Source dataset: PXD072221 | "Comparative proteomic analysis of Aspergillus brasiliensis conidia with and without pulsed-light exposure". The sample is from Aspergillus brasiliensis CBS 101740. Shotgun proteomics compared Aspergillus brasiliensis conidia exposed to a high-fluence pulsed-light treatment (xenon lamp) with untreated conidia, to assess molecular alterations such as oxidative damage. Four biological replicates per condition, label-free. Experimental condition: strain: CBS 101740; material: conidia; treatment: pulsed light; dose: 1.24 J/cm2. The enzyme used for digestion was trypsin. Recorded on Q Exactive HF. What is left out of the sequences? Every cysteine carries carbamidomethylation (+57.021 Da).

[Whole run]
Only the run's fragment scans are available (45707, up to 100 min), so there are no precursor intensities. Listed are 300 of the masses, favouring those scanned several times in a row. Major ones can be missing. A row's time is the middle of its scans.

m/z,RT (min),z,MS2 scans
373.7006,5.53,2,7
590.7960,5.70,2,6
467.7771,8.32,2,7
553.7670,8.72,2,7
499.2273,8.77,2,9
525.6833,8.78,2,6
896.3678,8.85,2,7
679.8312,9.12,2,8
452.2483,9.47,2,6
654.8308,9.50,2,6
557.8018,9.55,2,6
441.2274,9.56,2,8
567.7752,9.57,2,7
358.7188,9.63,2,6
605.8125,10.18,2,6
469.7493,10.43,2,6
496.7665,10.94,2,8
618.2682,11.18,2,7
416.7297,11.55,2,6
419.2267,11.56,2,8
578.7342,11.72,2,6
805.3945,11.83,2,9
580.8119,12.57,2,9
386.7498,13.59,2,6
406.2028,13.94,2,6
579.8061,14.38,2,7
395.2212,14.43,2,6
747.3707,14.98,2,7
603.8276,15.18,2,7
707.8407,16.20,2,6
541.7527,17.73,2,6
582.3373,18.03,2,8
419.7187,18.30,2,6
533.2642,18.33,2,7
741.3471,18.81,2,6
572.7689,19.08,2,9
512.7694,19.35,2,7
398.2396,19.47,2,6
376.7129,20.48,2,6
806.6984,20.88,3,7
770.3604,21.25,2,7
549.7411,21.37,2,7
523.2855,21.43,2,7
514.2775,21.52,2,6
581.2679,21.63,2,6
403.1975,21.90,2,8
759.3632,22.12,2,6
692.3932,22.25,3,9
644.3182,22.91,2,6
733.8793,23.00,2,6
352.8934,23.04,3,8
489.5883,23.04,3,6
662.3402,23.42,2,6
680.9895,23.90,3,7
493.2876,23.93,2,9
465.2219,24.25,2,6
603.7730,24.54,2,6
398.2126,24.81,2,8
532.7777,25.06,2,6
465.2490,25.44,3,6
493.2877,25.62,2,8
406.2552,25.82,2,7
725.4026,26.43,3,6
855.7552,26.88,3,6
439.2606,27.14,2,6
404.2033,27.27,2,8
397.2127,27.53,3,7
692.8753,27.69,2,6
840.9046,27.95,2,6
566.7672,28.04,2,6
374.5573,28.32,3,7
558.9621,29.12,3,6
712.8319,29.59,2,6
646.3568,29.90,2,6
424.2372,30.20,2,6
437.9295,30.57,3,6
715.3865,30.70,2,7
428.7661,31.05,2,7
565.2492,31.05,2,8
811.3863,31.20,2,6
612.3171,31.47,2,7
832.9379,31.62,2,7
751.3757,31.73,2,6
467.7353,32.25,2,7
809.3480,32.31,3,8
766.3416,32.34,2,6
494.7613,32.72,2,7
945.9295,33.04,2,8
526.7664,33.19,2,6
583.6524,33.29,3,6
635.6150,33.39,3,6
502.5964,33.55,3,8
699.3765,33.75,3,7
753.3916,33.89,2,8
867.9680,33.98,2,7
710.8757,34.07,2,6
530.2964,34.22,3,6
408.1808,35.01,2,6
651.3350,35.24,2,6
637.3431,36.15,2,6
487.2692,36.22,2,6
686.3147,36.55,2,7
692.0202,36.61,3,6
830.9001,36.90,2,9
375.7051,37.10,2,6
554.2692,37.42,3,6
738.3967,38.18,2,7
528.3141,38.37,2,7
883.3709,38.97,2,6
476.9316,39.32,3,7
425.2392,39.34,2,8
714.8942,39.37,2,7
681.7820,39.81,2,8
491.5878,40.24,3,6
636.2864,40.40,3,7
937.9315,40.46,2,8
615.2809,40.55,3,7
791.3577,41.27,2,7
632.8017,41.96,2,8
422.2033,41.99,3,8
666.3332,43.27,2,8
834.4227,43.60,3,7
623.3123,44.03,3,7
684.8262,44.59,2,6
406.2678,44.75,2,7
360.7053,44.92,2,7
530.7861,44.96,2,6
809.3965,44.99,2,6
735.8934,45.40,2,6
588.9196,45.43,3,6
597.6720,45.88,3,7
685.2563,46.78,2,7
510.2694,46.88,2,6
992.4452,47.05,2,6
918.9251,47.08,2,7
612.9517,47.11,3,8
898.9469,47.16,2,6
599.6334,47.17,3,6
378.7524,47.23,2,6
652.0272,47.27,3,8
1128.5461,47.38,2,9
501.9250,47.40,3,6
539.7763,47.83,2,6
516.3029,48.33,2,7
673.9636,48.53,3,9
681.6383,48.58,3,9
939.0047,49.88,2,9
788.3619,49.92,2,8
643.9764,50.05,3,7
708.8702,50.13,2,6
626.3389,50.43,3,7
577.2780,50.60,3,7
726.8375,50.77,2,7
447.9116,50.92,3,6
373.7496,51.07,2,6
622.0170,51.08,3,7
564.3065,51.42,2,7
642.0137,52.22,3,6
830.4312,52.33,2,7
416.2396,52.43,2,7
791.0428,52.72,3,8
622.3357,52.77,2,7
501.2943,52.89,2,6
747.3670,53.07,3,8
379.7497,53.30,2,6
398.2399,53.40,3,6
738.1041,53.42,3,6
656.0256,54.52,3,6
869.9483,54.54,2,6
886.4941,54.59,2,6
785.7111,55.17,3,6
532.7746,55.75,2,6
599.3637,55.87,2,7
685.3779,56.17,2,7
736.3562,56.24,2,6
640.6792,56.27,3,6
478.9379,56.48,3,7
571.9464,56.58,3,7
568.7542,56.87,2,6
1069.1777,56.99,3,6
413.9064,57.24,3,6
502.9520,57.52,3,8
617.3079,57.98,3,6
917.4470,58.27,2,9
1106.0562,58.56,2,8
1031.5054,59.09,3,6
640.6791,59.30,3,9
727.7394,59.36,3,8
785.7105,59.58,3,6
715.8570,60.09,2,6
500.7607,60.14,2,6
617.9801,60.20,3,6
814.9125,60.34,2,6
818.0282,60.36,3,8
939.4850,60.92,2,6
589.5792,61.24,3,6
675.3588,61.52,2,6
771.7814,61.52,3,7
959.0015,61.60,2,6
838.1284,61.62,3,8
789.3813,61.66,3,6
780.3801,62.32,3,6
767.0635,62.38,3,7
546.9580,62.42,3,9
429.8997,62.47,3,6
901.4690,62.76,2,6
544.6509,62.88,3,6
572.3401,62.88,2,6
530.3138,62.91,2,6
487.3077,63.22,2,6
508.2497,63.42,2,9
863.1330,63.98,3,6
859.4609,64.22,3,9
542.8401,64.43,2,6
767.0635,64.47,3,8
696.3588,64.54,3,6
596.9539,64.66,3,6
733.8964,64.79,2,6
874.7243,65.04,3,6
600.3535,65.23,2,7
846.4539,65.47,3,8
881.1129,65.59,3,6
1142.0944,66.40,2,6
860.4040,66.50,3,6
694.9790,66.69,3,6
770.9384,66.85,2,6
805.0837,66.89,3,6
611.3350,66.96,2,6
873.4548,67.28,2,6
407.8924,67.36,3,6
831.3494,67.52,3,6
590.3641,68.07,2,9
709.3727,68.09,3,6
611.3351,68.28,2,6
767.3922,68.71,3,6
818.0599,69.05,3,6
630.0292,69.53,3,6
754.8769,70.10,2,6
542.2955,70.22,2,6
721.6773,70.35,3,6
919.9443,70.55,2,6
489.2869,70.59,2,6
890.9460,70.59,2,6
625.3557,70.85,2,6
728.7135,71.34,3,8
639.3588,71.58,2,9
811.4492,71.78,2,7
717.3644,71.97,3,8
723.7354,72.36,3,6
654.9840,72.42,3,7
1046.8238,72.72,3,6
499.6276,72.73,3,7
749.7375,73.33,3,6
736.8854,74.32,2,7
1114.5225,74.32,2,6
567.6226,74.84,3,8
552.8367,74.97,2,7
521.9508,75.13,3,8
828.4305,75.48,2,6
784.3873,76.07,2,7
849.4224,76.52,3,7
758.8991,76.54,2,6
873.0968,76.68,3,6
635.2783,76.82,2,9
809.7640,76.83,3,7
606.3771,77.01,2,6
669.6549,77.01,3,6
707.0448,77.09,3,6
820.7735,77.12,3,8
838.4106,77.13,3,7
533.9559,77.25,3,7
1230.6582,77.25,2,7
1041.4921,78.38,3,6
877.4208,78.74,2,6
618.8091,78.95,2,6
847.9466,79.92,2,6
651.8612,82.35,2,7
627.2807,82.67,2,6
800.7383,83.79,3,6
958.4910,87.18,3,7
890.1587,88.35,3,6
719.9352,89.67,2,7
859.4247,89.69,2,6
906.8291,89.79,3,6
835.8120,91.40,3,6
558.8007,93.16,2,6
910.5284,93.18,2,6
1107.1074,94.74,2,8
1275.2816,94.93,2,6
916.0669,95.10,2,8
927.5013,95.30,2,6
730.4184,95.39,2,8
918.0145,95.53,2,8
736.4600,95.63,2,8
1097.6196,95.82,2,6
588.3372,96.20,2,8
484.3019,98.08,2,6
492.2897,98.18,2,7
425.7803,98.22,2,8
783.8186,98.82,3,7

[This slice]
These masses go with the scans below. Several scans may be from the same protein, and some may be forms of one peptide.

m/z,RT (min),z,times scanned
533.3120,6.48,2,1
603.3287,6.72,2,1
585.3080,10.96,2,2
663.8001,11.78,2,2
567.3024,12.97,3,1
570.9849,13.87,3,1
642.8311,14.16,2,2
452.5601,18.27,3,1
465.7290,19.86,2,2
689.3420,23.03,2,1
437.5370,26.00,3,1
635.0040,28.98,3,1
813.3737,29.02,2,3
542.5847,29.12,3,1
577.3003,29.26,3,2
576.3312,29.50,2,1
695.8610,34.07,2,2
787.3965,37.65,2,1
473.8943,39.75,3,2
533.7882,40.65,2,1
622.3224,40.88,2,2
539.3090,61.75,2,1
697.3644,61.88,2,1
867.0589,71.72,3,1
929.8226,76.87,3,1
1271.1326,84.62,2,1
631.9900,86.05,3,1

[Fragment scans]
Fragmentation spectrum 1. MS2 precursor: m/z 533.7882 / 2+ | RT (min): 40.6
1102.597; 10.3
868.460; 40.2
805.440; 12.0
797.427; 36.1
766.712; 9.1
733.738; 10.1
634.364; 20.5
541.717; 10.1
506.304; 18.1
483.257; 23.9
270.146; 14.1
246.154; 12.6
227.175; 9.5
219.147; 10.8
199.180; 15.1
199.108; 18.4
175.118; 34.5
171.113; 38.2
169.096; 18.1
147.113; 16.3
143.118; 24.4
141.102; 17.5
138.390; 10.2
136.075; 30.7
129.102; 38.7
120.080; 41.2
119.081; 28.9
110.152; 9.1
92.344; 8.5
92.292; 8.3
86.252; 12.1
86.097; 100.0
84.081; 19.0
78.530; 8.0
Fragment annotation: y1 (175.118) | y2 (246.154) | y4 (506.304) | y5 (634.364) | y6 (797.427) | y7 (868.460) | y8++ (483.257) | b2 (199.108) | b3 (270.146) | a2 (171.113) | int PA-CO (141.102) | int PA (169.096) | Imm-L/I (86.097) | Imm-F (120.080) | Imm-Y (136.075)
Proposed sequence: TPAYQFIAR
Confidence: very high, 99%
Close rivals: none in contention

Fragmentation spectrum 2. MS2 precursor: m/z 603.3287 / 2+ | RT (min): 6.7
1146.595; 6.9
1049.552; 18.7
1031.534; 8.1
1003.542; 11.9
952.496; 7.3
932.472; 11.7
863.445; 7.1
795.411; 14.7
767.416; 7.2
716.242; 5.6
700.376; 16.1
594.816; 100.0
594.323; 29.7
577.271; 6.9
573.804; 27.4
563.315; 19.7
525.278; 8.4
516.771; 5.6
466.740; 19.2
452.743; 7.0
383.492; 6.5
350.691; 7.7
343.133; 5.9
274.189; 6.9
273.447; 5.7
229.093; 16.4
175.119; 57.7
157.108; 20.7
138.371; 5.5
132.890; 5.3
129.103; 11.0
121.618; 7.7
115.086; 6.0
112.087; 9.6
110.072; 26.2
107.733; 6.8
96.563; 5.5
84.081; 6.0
Fragment annotation: y1 (175.119) | y2 (274.189) | y6 (767.416) | y8 (952.496) | y9 (1049.552) | y9++ (525.278) | b7 (795.411) | b8 (932.472) | b8++ (466.740) | b9 (1031.534) | y1-H2O (157.108) | a9 (1003.542) | precursor-H2O++ (594.323) | precursor-NH3++ (594.816) | Imm-H (110.072) | Imm-R-NH3 (112.087)
Proposed sequence: RPGQENIHVR
Confidence: very high, 99%
Close rivals: none in contention

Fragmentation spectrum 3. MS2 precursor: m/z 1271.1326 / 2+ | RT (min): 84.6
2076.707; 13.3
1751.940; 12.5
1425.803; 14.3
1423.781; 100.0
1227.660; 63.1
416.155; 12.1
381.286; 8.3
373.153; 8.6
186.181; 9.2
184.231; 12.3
Fragment annotation: y13 (1227.660) | y15 (1423.781) | y18 (1751.940) | b3 (416.155) | int WAD (373.153)
Proposed sequence: DNWADWSLQPVPSGGGAATLELVR at M+2
Confidence: low, 60%
Close rivals: none in contention

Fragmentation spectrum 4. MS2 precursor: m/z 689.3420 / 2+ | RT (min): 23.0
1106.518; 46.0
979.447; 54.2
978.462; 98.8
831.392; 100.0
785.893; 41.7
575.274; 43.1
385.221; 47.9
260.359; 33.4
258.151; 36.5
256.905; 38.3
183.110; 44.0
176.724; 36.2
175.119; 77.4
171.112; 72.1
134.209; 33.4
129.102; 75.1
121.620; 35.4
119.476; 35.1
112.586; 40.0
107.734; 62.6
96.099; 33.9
Fragment annotation: y1 (175.119) | y5 (575.274) | y7 (831.392) | y8 (978.462) | y9 (1106.518) | b2 (171.112)
Proposed sequence: VATQFQQAEAER
Confidence: very high, 99%
Close rivals: none in contention

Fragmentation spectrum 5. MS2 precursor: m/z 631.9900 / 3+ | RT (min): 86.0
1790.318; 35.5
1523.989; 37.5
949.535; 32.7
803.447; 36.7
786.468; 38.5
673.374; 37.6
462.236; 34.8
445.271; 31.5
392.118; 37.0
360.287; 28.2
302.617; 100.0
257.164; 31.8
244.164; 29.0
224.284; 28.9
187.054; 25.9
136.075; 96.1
Fragment annotation: y4 (445.271) | y7 (786.468) | y8 (949.535) | Imm-Y (136.075)
Proposed sequence: ESDNSLWIYLVEGIQK
Confidence: low, 60%
Close rivals: none in contention

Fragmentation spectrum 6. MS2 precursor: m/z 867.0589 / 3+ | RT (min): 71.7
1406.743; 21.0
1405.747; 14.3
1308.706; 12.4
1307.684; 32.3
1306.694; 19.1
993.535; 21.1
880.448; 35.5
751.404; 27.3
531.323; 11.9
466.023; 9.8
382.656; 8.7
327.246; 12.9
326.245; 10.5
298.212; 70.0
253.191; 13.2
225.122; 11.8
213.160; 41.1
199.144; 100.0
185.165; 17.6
Fragment annotation: y5 (531.323) | y7 (751.404) | y8 (880.448) | y9 (993.535)
Proposed sequence: VMEM(ox)LSEHTCEGWLEGYVLSGR
Confidence: very low, 35%
Close rivals: VM(ox)EMLSEHTCEGWLEGYVLSGR, very low, 20%

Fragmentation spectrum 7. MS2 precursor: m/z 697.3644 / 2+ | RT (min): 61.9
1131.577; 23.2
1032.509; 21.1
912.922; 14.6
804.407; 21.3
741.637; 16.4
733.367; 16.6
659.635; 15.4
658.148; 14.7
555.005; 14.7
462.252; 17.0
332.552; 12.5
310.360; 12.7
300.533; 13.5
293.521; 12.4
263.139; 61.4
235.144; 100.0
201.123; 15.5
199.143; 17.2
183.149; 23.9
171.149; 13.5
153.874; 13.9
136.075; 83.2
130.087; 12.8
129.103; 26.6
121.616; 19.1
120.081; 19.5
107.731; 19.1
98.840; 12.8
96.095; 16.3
Fragment annotation: y4 (462.252) | y7 (733.367) | y8 (804.407) | y10 (1032.509) | y11 (1131.577) | b2 (263.139) | y1-H2O (129.103) | y1-NH3 (130.087) | a2 (235.144) | int VV-CO (171.149) | int VV (199.143) | int IS (201.123) | Imm-Y (136.075)
Proposed sequence: YVVDIADGVDISK
Confidence: high, 90%
Close rivals: none in contention

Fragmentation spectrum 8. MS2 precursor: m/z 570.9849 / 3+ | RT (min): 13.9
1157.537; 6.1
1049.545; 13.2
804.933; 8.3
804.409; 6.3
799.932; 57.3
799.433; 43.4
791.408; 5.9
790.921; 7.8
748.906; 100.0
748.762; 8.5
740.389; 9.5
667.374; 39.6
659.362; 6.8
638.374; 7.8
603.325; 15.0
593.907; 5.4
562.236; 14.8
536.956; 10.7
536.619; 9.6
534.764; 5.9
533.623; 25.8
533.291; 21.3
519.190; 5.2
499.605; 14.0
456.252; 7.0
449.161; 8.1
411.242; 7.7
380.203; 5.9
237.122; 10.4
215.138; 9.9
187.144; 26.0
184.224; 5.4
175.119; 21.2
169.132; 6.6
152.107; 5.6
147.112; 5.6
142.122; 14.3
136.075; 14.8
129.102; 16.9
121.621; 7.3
Fragment annotation: y1 (175.119) | y3 (411.242) | y5 (638.374) | y9 (1049.545) | y10++ (603.325) | y11++ (667.374) | y12++ (748.906) | y12+++ (499.605) | y13++ (799.433) | y13+++ (533.291) | b2 (215.138) | y12-NH3++ (740.389) | y13-NH3++ (790.921) | a2 (187.144) | Imm-Y (136.075) | y13+++ isotope (533.623) | y13++ isotope (799.932)
Proposed sequence: LTYKRPGQENIHVR
Confidence: very high, 99%
Close rivals: none in contention

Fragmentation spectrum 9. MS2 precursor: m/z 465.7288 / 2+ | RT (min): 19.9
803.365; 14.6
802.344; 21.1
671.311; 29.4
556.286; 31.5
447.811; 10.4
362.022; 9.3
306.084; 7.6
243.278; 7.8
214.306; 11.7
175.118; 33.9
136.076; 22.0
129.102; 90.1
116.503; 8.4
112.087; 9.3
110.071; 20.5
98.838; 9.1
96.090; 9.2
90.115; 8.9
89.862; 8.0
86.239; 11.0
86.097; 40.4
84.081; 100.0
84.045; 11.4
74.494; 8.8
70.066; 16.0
Fragment annotation: y1 (175.118) | y4 (556.286) | y5 (671.311) | y6 (802.344) | Imm-K-NH3 (84.081) | Imm-R-NH3 (112.087) | Imm-Y (136.076)
Proposed sequence: KMDAYFR
Confidence: high, 90%
Close rivals: none in contention

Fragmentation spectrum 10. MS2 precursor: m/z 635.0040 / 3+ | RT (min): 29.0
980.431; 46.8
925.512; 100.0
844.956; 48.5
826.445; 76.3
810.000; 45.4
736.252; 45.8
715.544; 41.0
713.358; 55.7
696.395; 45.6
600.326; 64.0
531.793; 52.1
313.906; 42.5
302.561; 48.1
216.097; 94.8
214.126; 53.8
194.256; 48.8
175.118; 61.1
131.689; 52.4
Fragment annotation: y1 (175.118) | y6 (713.358) | y7 (826.445) | y8 (925.512) | y9++ (531.793) | y10++ (600.326) | b2 (216.097)
Proposed sequence: SQVELFHHVLHSNTVR
Confidence: high, 90%
Close rivals: none in contention

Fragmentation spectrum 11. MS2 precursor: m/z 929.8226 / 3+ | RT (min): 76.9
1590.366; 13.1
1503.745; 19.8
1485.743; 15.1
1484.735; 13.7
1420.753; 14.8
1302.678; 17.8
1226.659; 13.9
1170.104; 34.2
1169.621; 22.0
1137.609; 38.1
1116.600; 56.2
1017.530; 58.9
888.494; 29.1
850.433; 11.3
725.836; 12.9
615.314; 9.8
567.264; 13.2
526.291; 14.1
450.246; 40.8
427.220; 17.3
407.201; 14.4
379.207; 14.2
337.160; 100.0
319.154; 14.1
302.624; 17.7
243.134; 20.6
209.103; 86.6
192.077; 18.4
Fragment annotation: y4 (567.264) | y12 (1484.735) | y14++ (850.433) | y20++ (1169.621) | b2 (209.103) | b3 (337.160) | b4 (450.246) | y12-CH4SO (1420.753) | y20-CH4SO++ (1137.609) | b3-H2O (319.154) | int LE (243.134) | int HQI (379.207) | int PITD (427.220) | int PITDV (526.291) | y12 isotope (1485.743)
Proposed sequence: AHQIPITDVLTNPSHLQLLESWM(ox)K
Confidence: high, 90%
Close rivals: none in contention

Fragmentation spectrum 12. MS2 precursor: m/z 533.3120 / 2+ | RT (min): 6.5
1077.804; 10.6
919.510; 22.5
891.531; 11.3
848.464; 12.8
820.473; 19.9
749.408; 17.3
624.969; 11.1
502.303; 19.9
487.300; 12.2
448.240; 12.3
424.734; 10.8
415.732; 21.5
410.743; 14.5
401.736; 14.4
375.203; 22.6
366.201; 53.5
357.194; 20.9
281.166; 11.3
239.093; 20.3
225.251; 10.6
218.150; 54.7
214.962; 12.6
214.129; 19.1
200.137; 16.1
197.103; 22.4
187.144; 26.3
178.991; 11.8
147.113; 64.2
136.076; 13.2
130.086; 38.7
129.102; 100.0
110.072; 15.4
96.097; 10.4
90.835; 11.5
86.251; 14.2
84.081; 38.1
Fragment annotation: y1 (147.113) | y2 (218.150) | b2 (214.129) | b4 (448.240) | b5++ (281.166) | b7 (749.408) | b7++ (375.203) | b8 (848.464) | b8++ (424.734) | b9 (919.510) | y1-H2O (129.102) | y1-NH3 (130.086) | y2-H2O (200.137) | b2-NH3 (197.103) | b7-H2O++ (366.201) | b8-H2O++ (415.732) | a8 (820.473) | Imm-K-NH3 (84.081) | Imm-H (110.072)
Proposed sequence: GRPHLSTVAK
Confidence: very high, 99%
Close rivals: none in contention

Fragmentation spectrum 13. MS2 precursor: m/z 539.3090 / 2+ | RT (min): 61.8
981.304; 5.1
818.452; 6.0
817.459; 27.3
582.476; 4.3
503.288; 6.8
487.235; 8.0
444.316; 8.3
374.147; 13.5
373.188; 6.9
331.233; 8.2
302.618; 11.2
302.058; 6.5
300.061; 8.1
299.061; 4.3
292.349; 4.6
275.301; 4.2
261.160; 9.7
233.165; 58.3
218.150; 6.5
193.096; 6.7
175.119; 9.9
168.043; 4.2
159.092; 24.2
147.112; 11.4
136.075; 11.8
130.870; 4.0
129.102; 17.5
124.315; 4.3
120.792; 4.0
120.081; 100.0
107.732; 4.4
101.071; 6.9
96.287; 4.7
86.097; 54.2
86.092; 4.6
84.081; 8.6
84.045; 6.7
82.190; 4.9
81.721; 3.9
Fragment annotation: y1 (147.112) | y2 (218.150) | y3 (331.233) | y4 (444.316) | y7 (817.459) | b2 (261.160) | y1-H2O (129.102) | a2 (233.165) | int MQL (373.188) | int NMQ (374.147) | int LNMQ (487.235) | Imm-Q-NH3 (84.045) | Imm-K-NH3 (84.081) | Imm-L/I (86.097) | Imm-Q (101.071) | Imm-F (120.081)
Proposed sequence: FLNMQLLAK
Confidence: very high, 98%
Close rivals: none in contention

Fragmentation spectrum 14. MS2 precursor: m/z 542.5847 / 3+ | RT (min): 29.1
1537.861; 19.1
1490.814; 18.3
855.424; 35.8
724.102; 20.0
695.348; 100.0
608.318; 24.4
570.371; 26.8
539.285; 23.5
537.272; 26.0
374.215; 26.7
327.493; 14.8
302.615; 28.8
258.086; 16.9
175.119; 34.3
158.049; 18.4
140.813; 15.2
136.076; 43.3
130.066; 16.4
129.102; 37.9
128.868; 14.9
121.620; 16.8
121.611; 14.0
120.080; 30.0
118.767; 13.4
Fragment annotation: y1 (175.119) | y4 (374.215) | y6 (608.318) | y7 (695.348) | Imm-Y (136.076)
Proposed sequence: PSDSTDQSISAYGAAR
Confidence: high, 90%
Close rivals: none in contention

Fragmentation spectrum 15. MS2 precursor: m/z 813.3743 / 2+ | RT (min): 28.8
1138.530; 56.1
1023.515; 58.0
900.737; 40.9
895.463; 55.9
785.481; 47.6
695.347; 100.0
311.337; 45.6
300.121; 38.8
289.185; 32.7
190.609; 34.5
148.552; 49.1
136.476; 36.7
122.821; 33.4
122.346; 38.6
Fragment annotation: y7 (695.347) | y9 (895.463) | y10 (1023.515) | y11 (1138.530) | b3 (300.121)
Proposed sequence: PSDSTDQSISAYGAAR
Confidence: high, 90%
Close rivals: none in contention

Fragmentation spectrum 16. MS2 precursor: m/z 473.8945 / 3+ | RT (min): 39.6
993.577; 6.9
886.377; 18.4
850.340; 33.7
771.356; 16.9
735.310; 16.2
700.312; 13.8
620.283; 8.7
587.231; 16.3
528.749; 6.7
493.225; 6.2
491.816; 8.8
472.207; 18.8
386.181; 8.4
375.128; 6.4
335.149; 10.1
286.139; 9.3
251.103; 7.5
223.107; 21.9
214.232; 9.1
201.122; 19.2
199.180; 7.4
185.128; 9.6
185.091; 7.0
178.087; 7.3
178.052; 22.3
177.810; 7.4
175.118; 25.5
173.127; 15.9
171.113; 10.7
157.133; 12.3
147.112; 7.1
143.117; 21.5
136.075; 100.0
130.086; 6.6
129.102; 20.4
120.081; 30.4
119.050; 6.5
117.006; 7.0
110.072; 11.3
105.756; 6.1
Fragment annotation: y1 (175.118) | y2 (335.149) | y3 (472.207) | y4 (587.231) | y5 (700.312) | y6 (771.356) | y6++ (386.181) | y7 (886.377) | y8++ (493.225) | y9++ (528.749) | b2 (251.103) | y11-NH3++ (620.283) | a2 (223.107) | int AV-CO (143.117) | int LA-CO (157.133) | int AV (171.113) | int SL-CO (173.127) | int LA (185.128) | int SL (201.122) | int AVD (286.139) | Imm-H (110.072) | Imm-Y (136.075)
Proposed sequence: YSLAVDAIDHCR
Confidence: very high, 99%
Close rivals: none in contention

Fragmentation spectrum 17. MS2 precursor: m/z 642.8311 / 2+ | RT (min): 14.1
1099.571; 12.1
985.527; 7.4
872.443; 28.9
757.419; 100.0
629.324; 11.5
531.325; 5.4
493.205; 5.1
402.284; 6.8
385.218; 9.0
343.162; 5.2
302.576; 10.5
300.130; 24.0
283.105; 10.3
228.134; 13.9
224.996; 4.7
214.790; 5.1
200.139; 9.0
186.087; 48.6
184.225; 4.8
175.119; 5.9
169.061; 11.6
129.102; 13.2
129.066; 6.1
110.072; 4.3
Fragment annotation: y3 (402.284) | y4 (531.325) | y6 (757.419) | y7 (872.443) | y8 (985.527) | y9 (1099.571) | b2 (186.087) | b3 (300.130) | y1-H2O (129.102) | b2-NH3 (169.061) | b3-NH3 (283.105) | int NL-CO (200.139) | int NL (228.134) | int NLD (343.162) | int EVR (385.218)
Proposed sequence: GQNLDPEEVRK
Confidence: very high, 99%
Close rivals: none in contention

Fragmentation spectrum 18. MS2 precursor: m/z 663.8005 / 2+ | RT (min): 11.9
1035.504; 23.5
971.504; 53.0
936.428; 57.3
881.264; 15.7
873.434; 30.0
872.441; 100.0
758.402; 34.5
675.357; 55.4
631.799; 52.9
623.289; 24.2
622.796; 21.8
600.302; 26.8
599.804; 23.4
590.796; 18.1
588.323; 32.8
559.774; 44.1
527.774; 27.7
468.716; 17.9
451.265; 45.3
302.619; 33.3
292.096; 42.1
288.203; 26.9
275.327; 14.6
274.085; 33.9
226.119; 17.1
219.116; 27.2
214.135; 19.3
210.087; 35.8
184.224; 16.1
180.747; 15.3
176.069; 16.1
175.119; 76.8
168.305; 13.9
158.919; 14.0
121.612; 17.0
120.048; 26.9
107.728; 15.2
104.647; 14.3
Fragment annotation: y1 (175.119) | y2 (288.203) | y3 (451.265) | y4 (588.323) | y5 (675.357) | y7 (936.428) | y7++ (468.716) | y8 (1035.504) | b3 (292.096) | y7-CH4SO (872.441) | y8-CH4SO (971.504) | b3-H2O (274.085) | precursor-CH4SO++ (631.799)
Proposed sequence: GSM(ox)VNM(ox)SHYLR
Confidence: very high, 99%
Close rivals: none in contention

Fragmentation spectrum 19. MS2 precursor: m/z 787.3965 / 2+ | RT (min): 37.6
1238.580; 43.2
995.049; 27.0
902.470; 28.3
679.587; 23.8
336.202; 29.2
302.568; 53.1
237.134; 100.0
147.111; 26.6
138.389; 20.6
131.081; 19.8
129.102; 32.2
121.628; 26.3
Fragment annotation: y1 (147.111) | y11 (1238.580) | b2 (237.134) | b3 (336.202) | y1-H2O (129.102)
Proposed sequence: VHVTQEDFDLATAK
Confidence: low, 60%
Close rivals: none in contention

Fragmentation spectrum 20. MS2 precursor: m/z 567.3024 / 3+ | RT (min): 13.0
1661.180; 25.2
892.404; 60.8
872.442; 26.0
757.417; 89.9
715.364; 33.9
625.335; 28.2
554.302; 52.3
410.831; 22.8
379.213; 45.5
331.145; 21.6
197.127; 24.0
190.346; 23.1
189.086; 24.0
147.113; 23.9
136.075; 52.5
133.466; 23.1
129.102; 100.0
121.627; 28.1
Compared with scan 17, this peptide measures about 415.24 Da heavier. Shared peaks include that scan's y6 and y7. Moved by the same mass: scan 17's b3 to 715.364 (b7 here).
Fragment annotation: y1 (147.113) | y6 (757.417) | y6++ (379.213) | y7 (872.442) | b2 (189.086) | b7 (715.364) | y1-H2O (129.102)
Proposed sequence: STVKGQNLDPEEVRK
Confidence: high, 90%
Close rivals: none in contention

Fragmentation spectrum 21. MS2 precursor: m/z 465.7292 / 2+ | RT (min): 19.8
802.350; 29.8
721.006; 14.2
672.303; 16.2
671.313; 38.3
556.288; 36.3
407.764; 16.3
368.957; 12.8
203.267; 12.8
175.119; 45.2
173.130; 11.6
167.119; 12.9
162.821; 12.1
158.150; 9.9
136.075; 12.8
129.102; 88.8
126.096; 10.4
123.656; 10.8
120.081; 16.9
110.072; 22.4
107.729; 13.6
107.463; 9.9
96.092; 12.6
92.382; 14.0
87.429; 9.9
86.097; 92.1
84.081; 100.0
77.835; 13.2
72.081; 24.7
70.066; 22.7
The same precursor as scan 9 and at about the same time. Recurring here: that scan's y1, y4, y5 and y6.
Fragment annotation: y1 (175.119) | y4 (556.288) | y5 (671.313) | y6 (802.350) | Imm-K-NH3 (84.081) | Imm-F (120.081) | Imm-Y (136.075)
Proposed sequence: KMDAYFR
Confidence: high, 90%
Close rivals: none in contention

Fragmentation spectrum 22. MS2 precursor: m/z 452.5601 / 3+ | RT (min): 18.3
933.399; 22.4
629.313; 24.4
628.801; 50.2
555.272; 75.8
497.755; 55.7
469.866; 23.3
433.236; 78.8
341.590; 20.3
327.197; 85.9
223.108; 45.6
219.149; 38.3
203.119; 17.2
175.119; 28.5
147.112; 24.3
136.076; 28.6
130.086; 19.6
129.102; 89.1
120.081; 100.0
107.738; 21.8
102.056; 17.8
Fragment annotation: y1 (175.119) | y5++ (327.197) | y7++ (433.236) | y8++ (497.755) | y9++ (555.272) | y10++ (628.801) | a2 (219.149) | Imm-E (102.056) | Imm-F (120.081)
Proposed sequence: VFDEPDRPQPR
Confidence: very high, 99%
Close rivals: none in contention

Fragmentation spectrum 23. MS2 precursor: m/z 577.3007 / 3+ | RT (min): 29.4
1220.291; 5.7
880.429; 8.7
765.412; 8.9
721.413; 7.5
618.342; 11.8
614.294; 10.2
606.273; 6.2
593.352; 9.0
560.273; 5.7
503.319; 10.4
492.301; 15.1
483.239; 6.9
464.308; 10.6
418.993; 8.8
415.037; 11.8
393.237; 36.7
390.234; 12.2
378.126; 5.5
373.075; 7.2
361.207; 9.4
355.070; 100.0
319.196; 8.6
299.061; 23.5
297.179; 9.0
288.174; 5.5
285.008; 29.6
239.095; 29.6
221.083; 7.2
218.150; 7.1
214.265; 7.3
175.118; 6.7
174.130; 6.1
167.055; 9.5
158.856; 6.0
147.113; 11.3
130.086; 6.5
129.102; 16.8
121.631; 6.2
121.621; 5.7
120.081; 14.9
Fragment annotation: y1 (147.113) | y2 (218.150) | y3 (319.196) | y4 (390.234) | y5 (503.319) | y6 (618.342) | y7 (765.412) | y8 (880.429) | b3 (393.237) | b4 (492.301) | b5 (593.352) | b5++ (297.179) | b6 (721.413) | b6++ (361.207) | b8++ (483.239) | b10++ (614.294) | y1-H2O (129.102) | y1-NH3 (130.086) | y10-H2O++ (560.273) | b2-NH3++ (120.081) | b5-H2O++ (288.174) | a4 (464.308) | int DFD (378.126)
Proposed sequence: RVHVTQEDFDLATAK
Confidence: very high, 99%
Close rivals: none in contention

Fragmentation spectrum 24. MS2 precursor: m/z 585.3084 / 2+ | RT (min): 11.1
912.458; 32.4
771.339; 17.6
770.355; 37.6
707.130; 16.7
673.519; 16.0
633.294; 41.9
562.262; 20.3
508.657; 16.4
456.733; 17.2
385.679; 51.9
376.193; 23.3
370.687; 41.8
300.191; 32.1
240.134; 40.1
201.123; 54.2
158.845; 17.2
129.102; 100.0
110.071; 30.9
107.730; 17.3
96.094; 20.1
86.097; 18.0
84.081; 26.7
Fragment annotation: none made
Proposed sequence: no confident match
Several fragments fit a peptide of similar m/z: SLVVHAADNSR, 2+, precursor 584.81. Ions: b2 (201.123) | b3 (300.191) | y3 (376.193) | y5 (562.262) | y6 (633.294) | y7 (770.355)

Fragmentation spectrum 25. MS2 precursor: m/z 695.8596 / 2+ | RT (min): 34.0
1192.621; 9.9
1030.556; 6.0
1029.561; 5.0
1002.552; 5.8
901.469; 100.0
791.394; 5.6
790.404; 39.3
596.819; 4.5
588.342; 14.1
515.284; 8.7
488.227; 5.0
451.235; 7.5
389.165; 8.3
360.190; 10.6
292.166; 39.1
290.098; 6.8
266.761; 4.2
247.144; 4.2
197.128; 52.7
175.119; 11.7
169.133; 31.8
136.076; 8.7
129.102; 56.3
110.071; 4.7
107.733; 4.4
Fragment annotation: y1 (175.119) | y8 (790.404) | y10 (1002.552) | b3 (290.098) | b4 (389.165) | b5 (488.227)
Proposed sequence: SSDVVIPSGSTVSR
Confidence: high, 90%
Close rivals: none in contention

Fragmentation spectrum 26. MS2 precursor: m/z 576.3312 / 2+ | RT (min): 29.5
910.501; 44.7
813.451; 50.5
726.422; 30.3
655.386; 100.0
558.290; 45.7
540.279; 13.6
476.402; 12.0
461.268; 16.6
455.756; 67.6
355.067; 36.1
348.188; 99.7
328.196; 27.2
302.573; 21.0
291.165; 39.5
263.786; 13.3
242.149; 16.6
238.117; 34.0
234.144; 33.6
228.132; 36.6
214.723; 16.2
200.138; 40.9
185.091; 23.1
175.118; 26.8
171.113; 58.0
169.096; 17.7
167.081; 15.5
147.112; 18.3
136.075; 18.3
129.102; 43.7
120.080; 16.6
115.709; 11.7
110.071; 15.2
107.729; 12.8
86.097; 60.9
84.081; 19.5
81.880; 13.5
Fragment annotation: y1 (175.118) | y6 (655.386) | y6++ (328.196) | y7 (726.422) | y8 (813.451) | y9 (910.501) | y9++ (455.756) | b2 (171.113) | b3 (242.149) | int PS-H2O (167.081) | int AP (169.096) | int PS (185.091) | Imm-L/I (86.097)
Proposed sequence: LGAPSAPAQAIR
Confidence: very high, 99%
Close rivals: none in contention

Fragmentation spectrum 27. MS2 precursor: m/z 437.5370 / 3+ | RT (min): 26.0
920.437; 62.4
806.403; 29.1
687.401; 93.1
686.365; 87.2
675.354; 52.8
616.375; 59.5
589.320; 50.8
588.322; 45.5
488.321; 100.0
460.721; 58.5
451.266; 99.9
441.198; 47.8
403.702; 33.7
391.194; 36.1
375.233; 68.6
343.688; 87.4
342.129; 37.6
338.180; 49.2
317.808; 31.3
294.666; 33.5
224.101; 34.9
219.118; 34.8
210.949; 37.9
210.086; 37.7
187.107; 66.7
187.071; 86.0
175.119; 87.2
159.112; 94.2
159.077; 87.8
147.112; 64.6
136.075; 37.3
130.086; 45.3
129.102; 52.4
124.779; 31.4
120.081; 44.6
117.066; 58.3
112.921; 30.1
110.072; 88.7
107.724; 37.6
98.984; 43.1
Compared with scan 18, the neutral mass is about 16.00 Da lighter. Recurring here: scan 18's y1, y3, y4 and y5. Shifted by that mass, divided by the ion's charge: that scan's y7 to 920.437, y7++ to 460.721.
Fragment annotation: y1 (175.119) | y3 (451.266) | y4 (588.322) | y4++ (294.666) | y5 (675.354) | y5++ (338.180) | y6 (806.403) | y6++ (403.702) | y7 (920.437) | y7++ (460.721) | a2 (117.066) | Imm-H (110.072) | Imm-Y (136.075)
Proposed sequence: GSM(ox)VNMSHYLR
Confidence: very high, 99%
Close rivals: none in contention

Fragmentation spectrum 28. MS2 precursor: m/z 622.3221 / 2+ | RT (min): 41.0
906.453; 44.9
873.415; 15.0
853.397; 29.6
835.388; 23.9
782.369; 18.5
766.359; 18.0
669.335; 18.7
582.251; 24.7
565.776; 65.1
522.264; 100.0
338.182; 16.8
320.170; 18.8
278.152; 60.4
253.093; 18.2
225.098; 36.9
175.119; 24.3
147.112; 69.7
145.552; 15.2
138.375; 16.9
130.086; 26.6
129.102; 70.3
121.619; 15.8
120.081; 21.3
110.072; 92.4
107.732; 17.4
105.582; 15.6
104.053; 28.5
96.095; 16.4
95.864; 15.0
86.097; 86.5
Fragment annotation: y1 (147.112) | y2 (278.152) | y8 (906.453) | y9++ (522.264) | y10++ (565.776) | b3 (338.182) | b5 (582.251) | b7 (782.369) | b8 (853.397) | y1-H2O (129.102) | y1-NH3 (130.086) | b3-H2O (320.170) | b8-H2O (835.388) | int SH (225.098) | int HD (253.093) | Imm-L/I (86.097) | Imm-M (104.053) | Imm-H (110.072)
Proposed sequence: ISHDELSALMK
Confidence: very high, 99%
Close rivals: none in contention

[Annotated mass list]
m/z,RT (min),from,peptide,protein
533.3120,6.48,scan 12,GRPHLSTVAK,Beta-xylosidase C-terminal Concanavalin A-like domain-containing protein (A0A1L9UUQ8)
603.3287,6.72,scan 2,RPGQENIHVR,Xylulose 5-phosphate/Fructose 6-phosphate phosphoketolase N-terminal domain-containing protein (A0A1L9U589)
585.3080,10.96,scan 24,unassigned,-
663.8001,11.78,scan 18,GSM(ox)VNM(ox)SHYLR,Xylulose 5-phosphate/Fructose 6-phosphate phosphoketolase N-terminal domain-containing protein (A0A1L9U589)
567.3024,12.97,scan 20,STVKGQNLDPEEVRK,Xylulose 5-phosphate/Fructose 6-phosphate phosphoketolase N-terminal domain-containing protein (A0A1L9U589)
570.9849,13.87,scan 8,LTYKRPGQENIHVR,Xylulose 5-phosphate/Fructose 6-phosphate phosphoketolase N-terminal domain-containing protein (A0A1L9U589)
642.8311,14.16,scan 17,GQNLDPEEVRK,Xylulose 5-phosphate/Fructose 6-phosphate phosphoketolase N-terminal domain-containing protein (A0A1L9U589)
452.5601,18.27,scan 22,VFDEPDRPQPR,Aspartate-semialdehyde dehydrogenase (A0A1L9V2Q8)
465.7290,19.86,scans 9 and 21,KMDAYFR,Xylulose 5-phosphate/Fructose 6-phosphate phosphoketolase N-terminal domain-containing protein (A0A1L9U589)
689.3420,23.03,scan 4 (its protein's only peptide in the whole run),VATQFQQAEAER,C2H2-type domain-containing protein (A0A1L9UFX6) (rests on one peptide)
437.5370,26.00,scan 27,GSM(ox)VNMSHYLR,Xylulose 5-phosphate/Fructose 6-phosphate phosphoketolase N-terminal domain-containing protein (A0A1L9U589)
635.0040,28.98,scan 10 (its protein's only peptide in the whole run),SQVELFHHVLHSNTVR,Serum paraoxonase/arylesterase family protein (A0A1L9V3F1) (rests on one peptide)
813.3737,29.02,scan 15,PSDSTDQSISAYGAAR,Xylulose 5-phosphate/Fructose 6-phosphate phosphoketolase N-terminal domain-containing protein (A0A1L9U589)
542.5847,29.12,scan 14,PSDSTDQSISAYGAAR,Xylulose 5-phosphate/Fructose 6-phosphate phosphoketolase N-terminal domain-containing protein (A0A1L9U589)
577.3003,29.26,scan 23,RVHVTQEDFDLATAK,26S proteasome regulatory subunit 8 homolog (A0A1L9UYZ9)
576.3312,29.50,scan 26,LGAPSAPAQAIR,Aspartate-semialdehyde dehydrogenase (A0A1L9V2Q8)
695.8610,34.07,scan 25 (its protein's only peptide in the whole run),SSDVVIPSGSTVSR,CENP-V/GFA domain-containing protein (A0A1L9URN6) (rests on one peptide)
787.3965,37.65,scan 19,VHVTQEDFDLATAK (uncertain),"26S proteasome regulatory subunit 8 homolog (A0A1L9UYZ9), if the peptide is right"
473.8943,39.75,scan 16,YSLAVDAIDHCR,Xylulose 5-phosphate/Fructose 6-phosphate phosphoketolase N-terminal domain-containing protein (A0A1L9U589)
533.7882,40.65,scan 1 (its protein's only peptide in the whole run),TPAYQFIAR,Nucleoporin Nup159/Nup146 N-terminal domain-containing protein (A0A1L9V1Y5) (rests on one peptide)
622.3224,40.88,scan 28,ISHDELSALMK,Xylulose 5-phosphate/Fructose 6-phosphate phosphoketolase N-terminal domain-containing protein (A0A1L9U589)
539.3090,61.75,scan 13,FLNMQLLAK,Xylulose 5-phosphate/Fructose 6-phosphate phosphoketolase N-terminal domain-containing protein (A0A1L9U589)
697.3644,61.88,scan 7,YVVDIADGVDISK,26S proteasome regulatory subunit 8 homolog (A0A1L9UYZ9)
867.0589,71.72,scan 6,VMEM(ox)LSEHTCEGWLEGYVLSGR (only a guess),"Xylulose 5-phosphate/Fructose 6-phosphate phosphoketolase N-terminal domain-containing protein (A0A1L9U589), if the peptide is right"
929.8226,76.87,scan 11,AHQIPITDVLTNPSHLQLLESWM(ox)K,Xylulose 5-phosphate/Fructose 6-phosphate phosphoketolase N-terminal domain-containing protein (A0A1L9U589)
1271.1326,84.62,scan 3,DNWADWSLQPVPSGGGAATLELVR at M+2 (uncertain),"Beta-xylosidase C-terminal Concanavalin A-like domain-containing protein (A0A1L9UUQ8), if the peptide is right"
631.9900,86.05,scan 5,ESDNSLWIYLVEGIQK (uncertain),"Beta-xylosidase C-terminal Concanavalin A-like domain-containing protein (A0A1L9UUQ8), if the peptide is right"

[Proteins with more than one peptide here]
- Scans 2, 8, 9, 11, 13, 14, 15, 16, 17, 18, 20, 21, 27 and 28: 11 peptides of Xylulose 5-phosphate/Fructose 6-phosphate phosphoketolase N-terminal domain-containing protein (ASPBRDRAFT_137379, A0A1L9U589). These scans cover residues 2-38, 236-246, 324-347, 412-422, 719-732, 755-766 and 779-787 of its 815 residues. Scan 6 may belong here too.
- Scans 7 and 23: 2 peptides of 26S proteasome regulatory subunit 8 homolog (ASPBRDRAFT_114682, A0A1L9UYZ9). These scans cover residues 78-90 and 358-372 of its 389 residues. Scan 19 may belong here too.
- Scans 22 and 26: 2 peptides of Aspartate-semialdehyde dehydrogenase (ASPBRDRAFT_51001, A0A1L9V2Q8). These scans cover residues 284-306 of its 363 residues.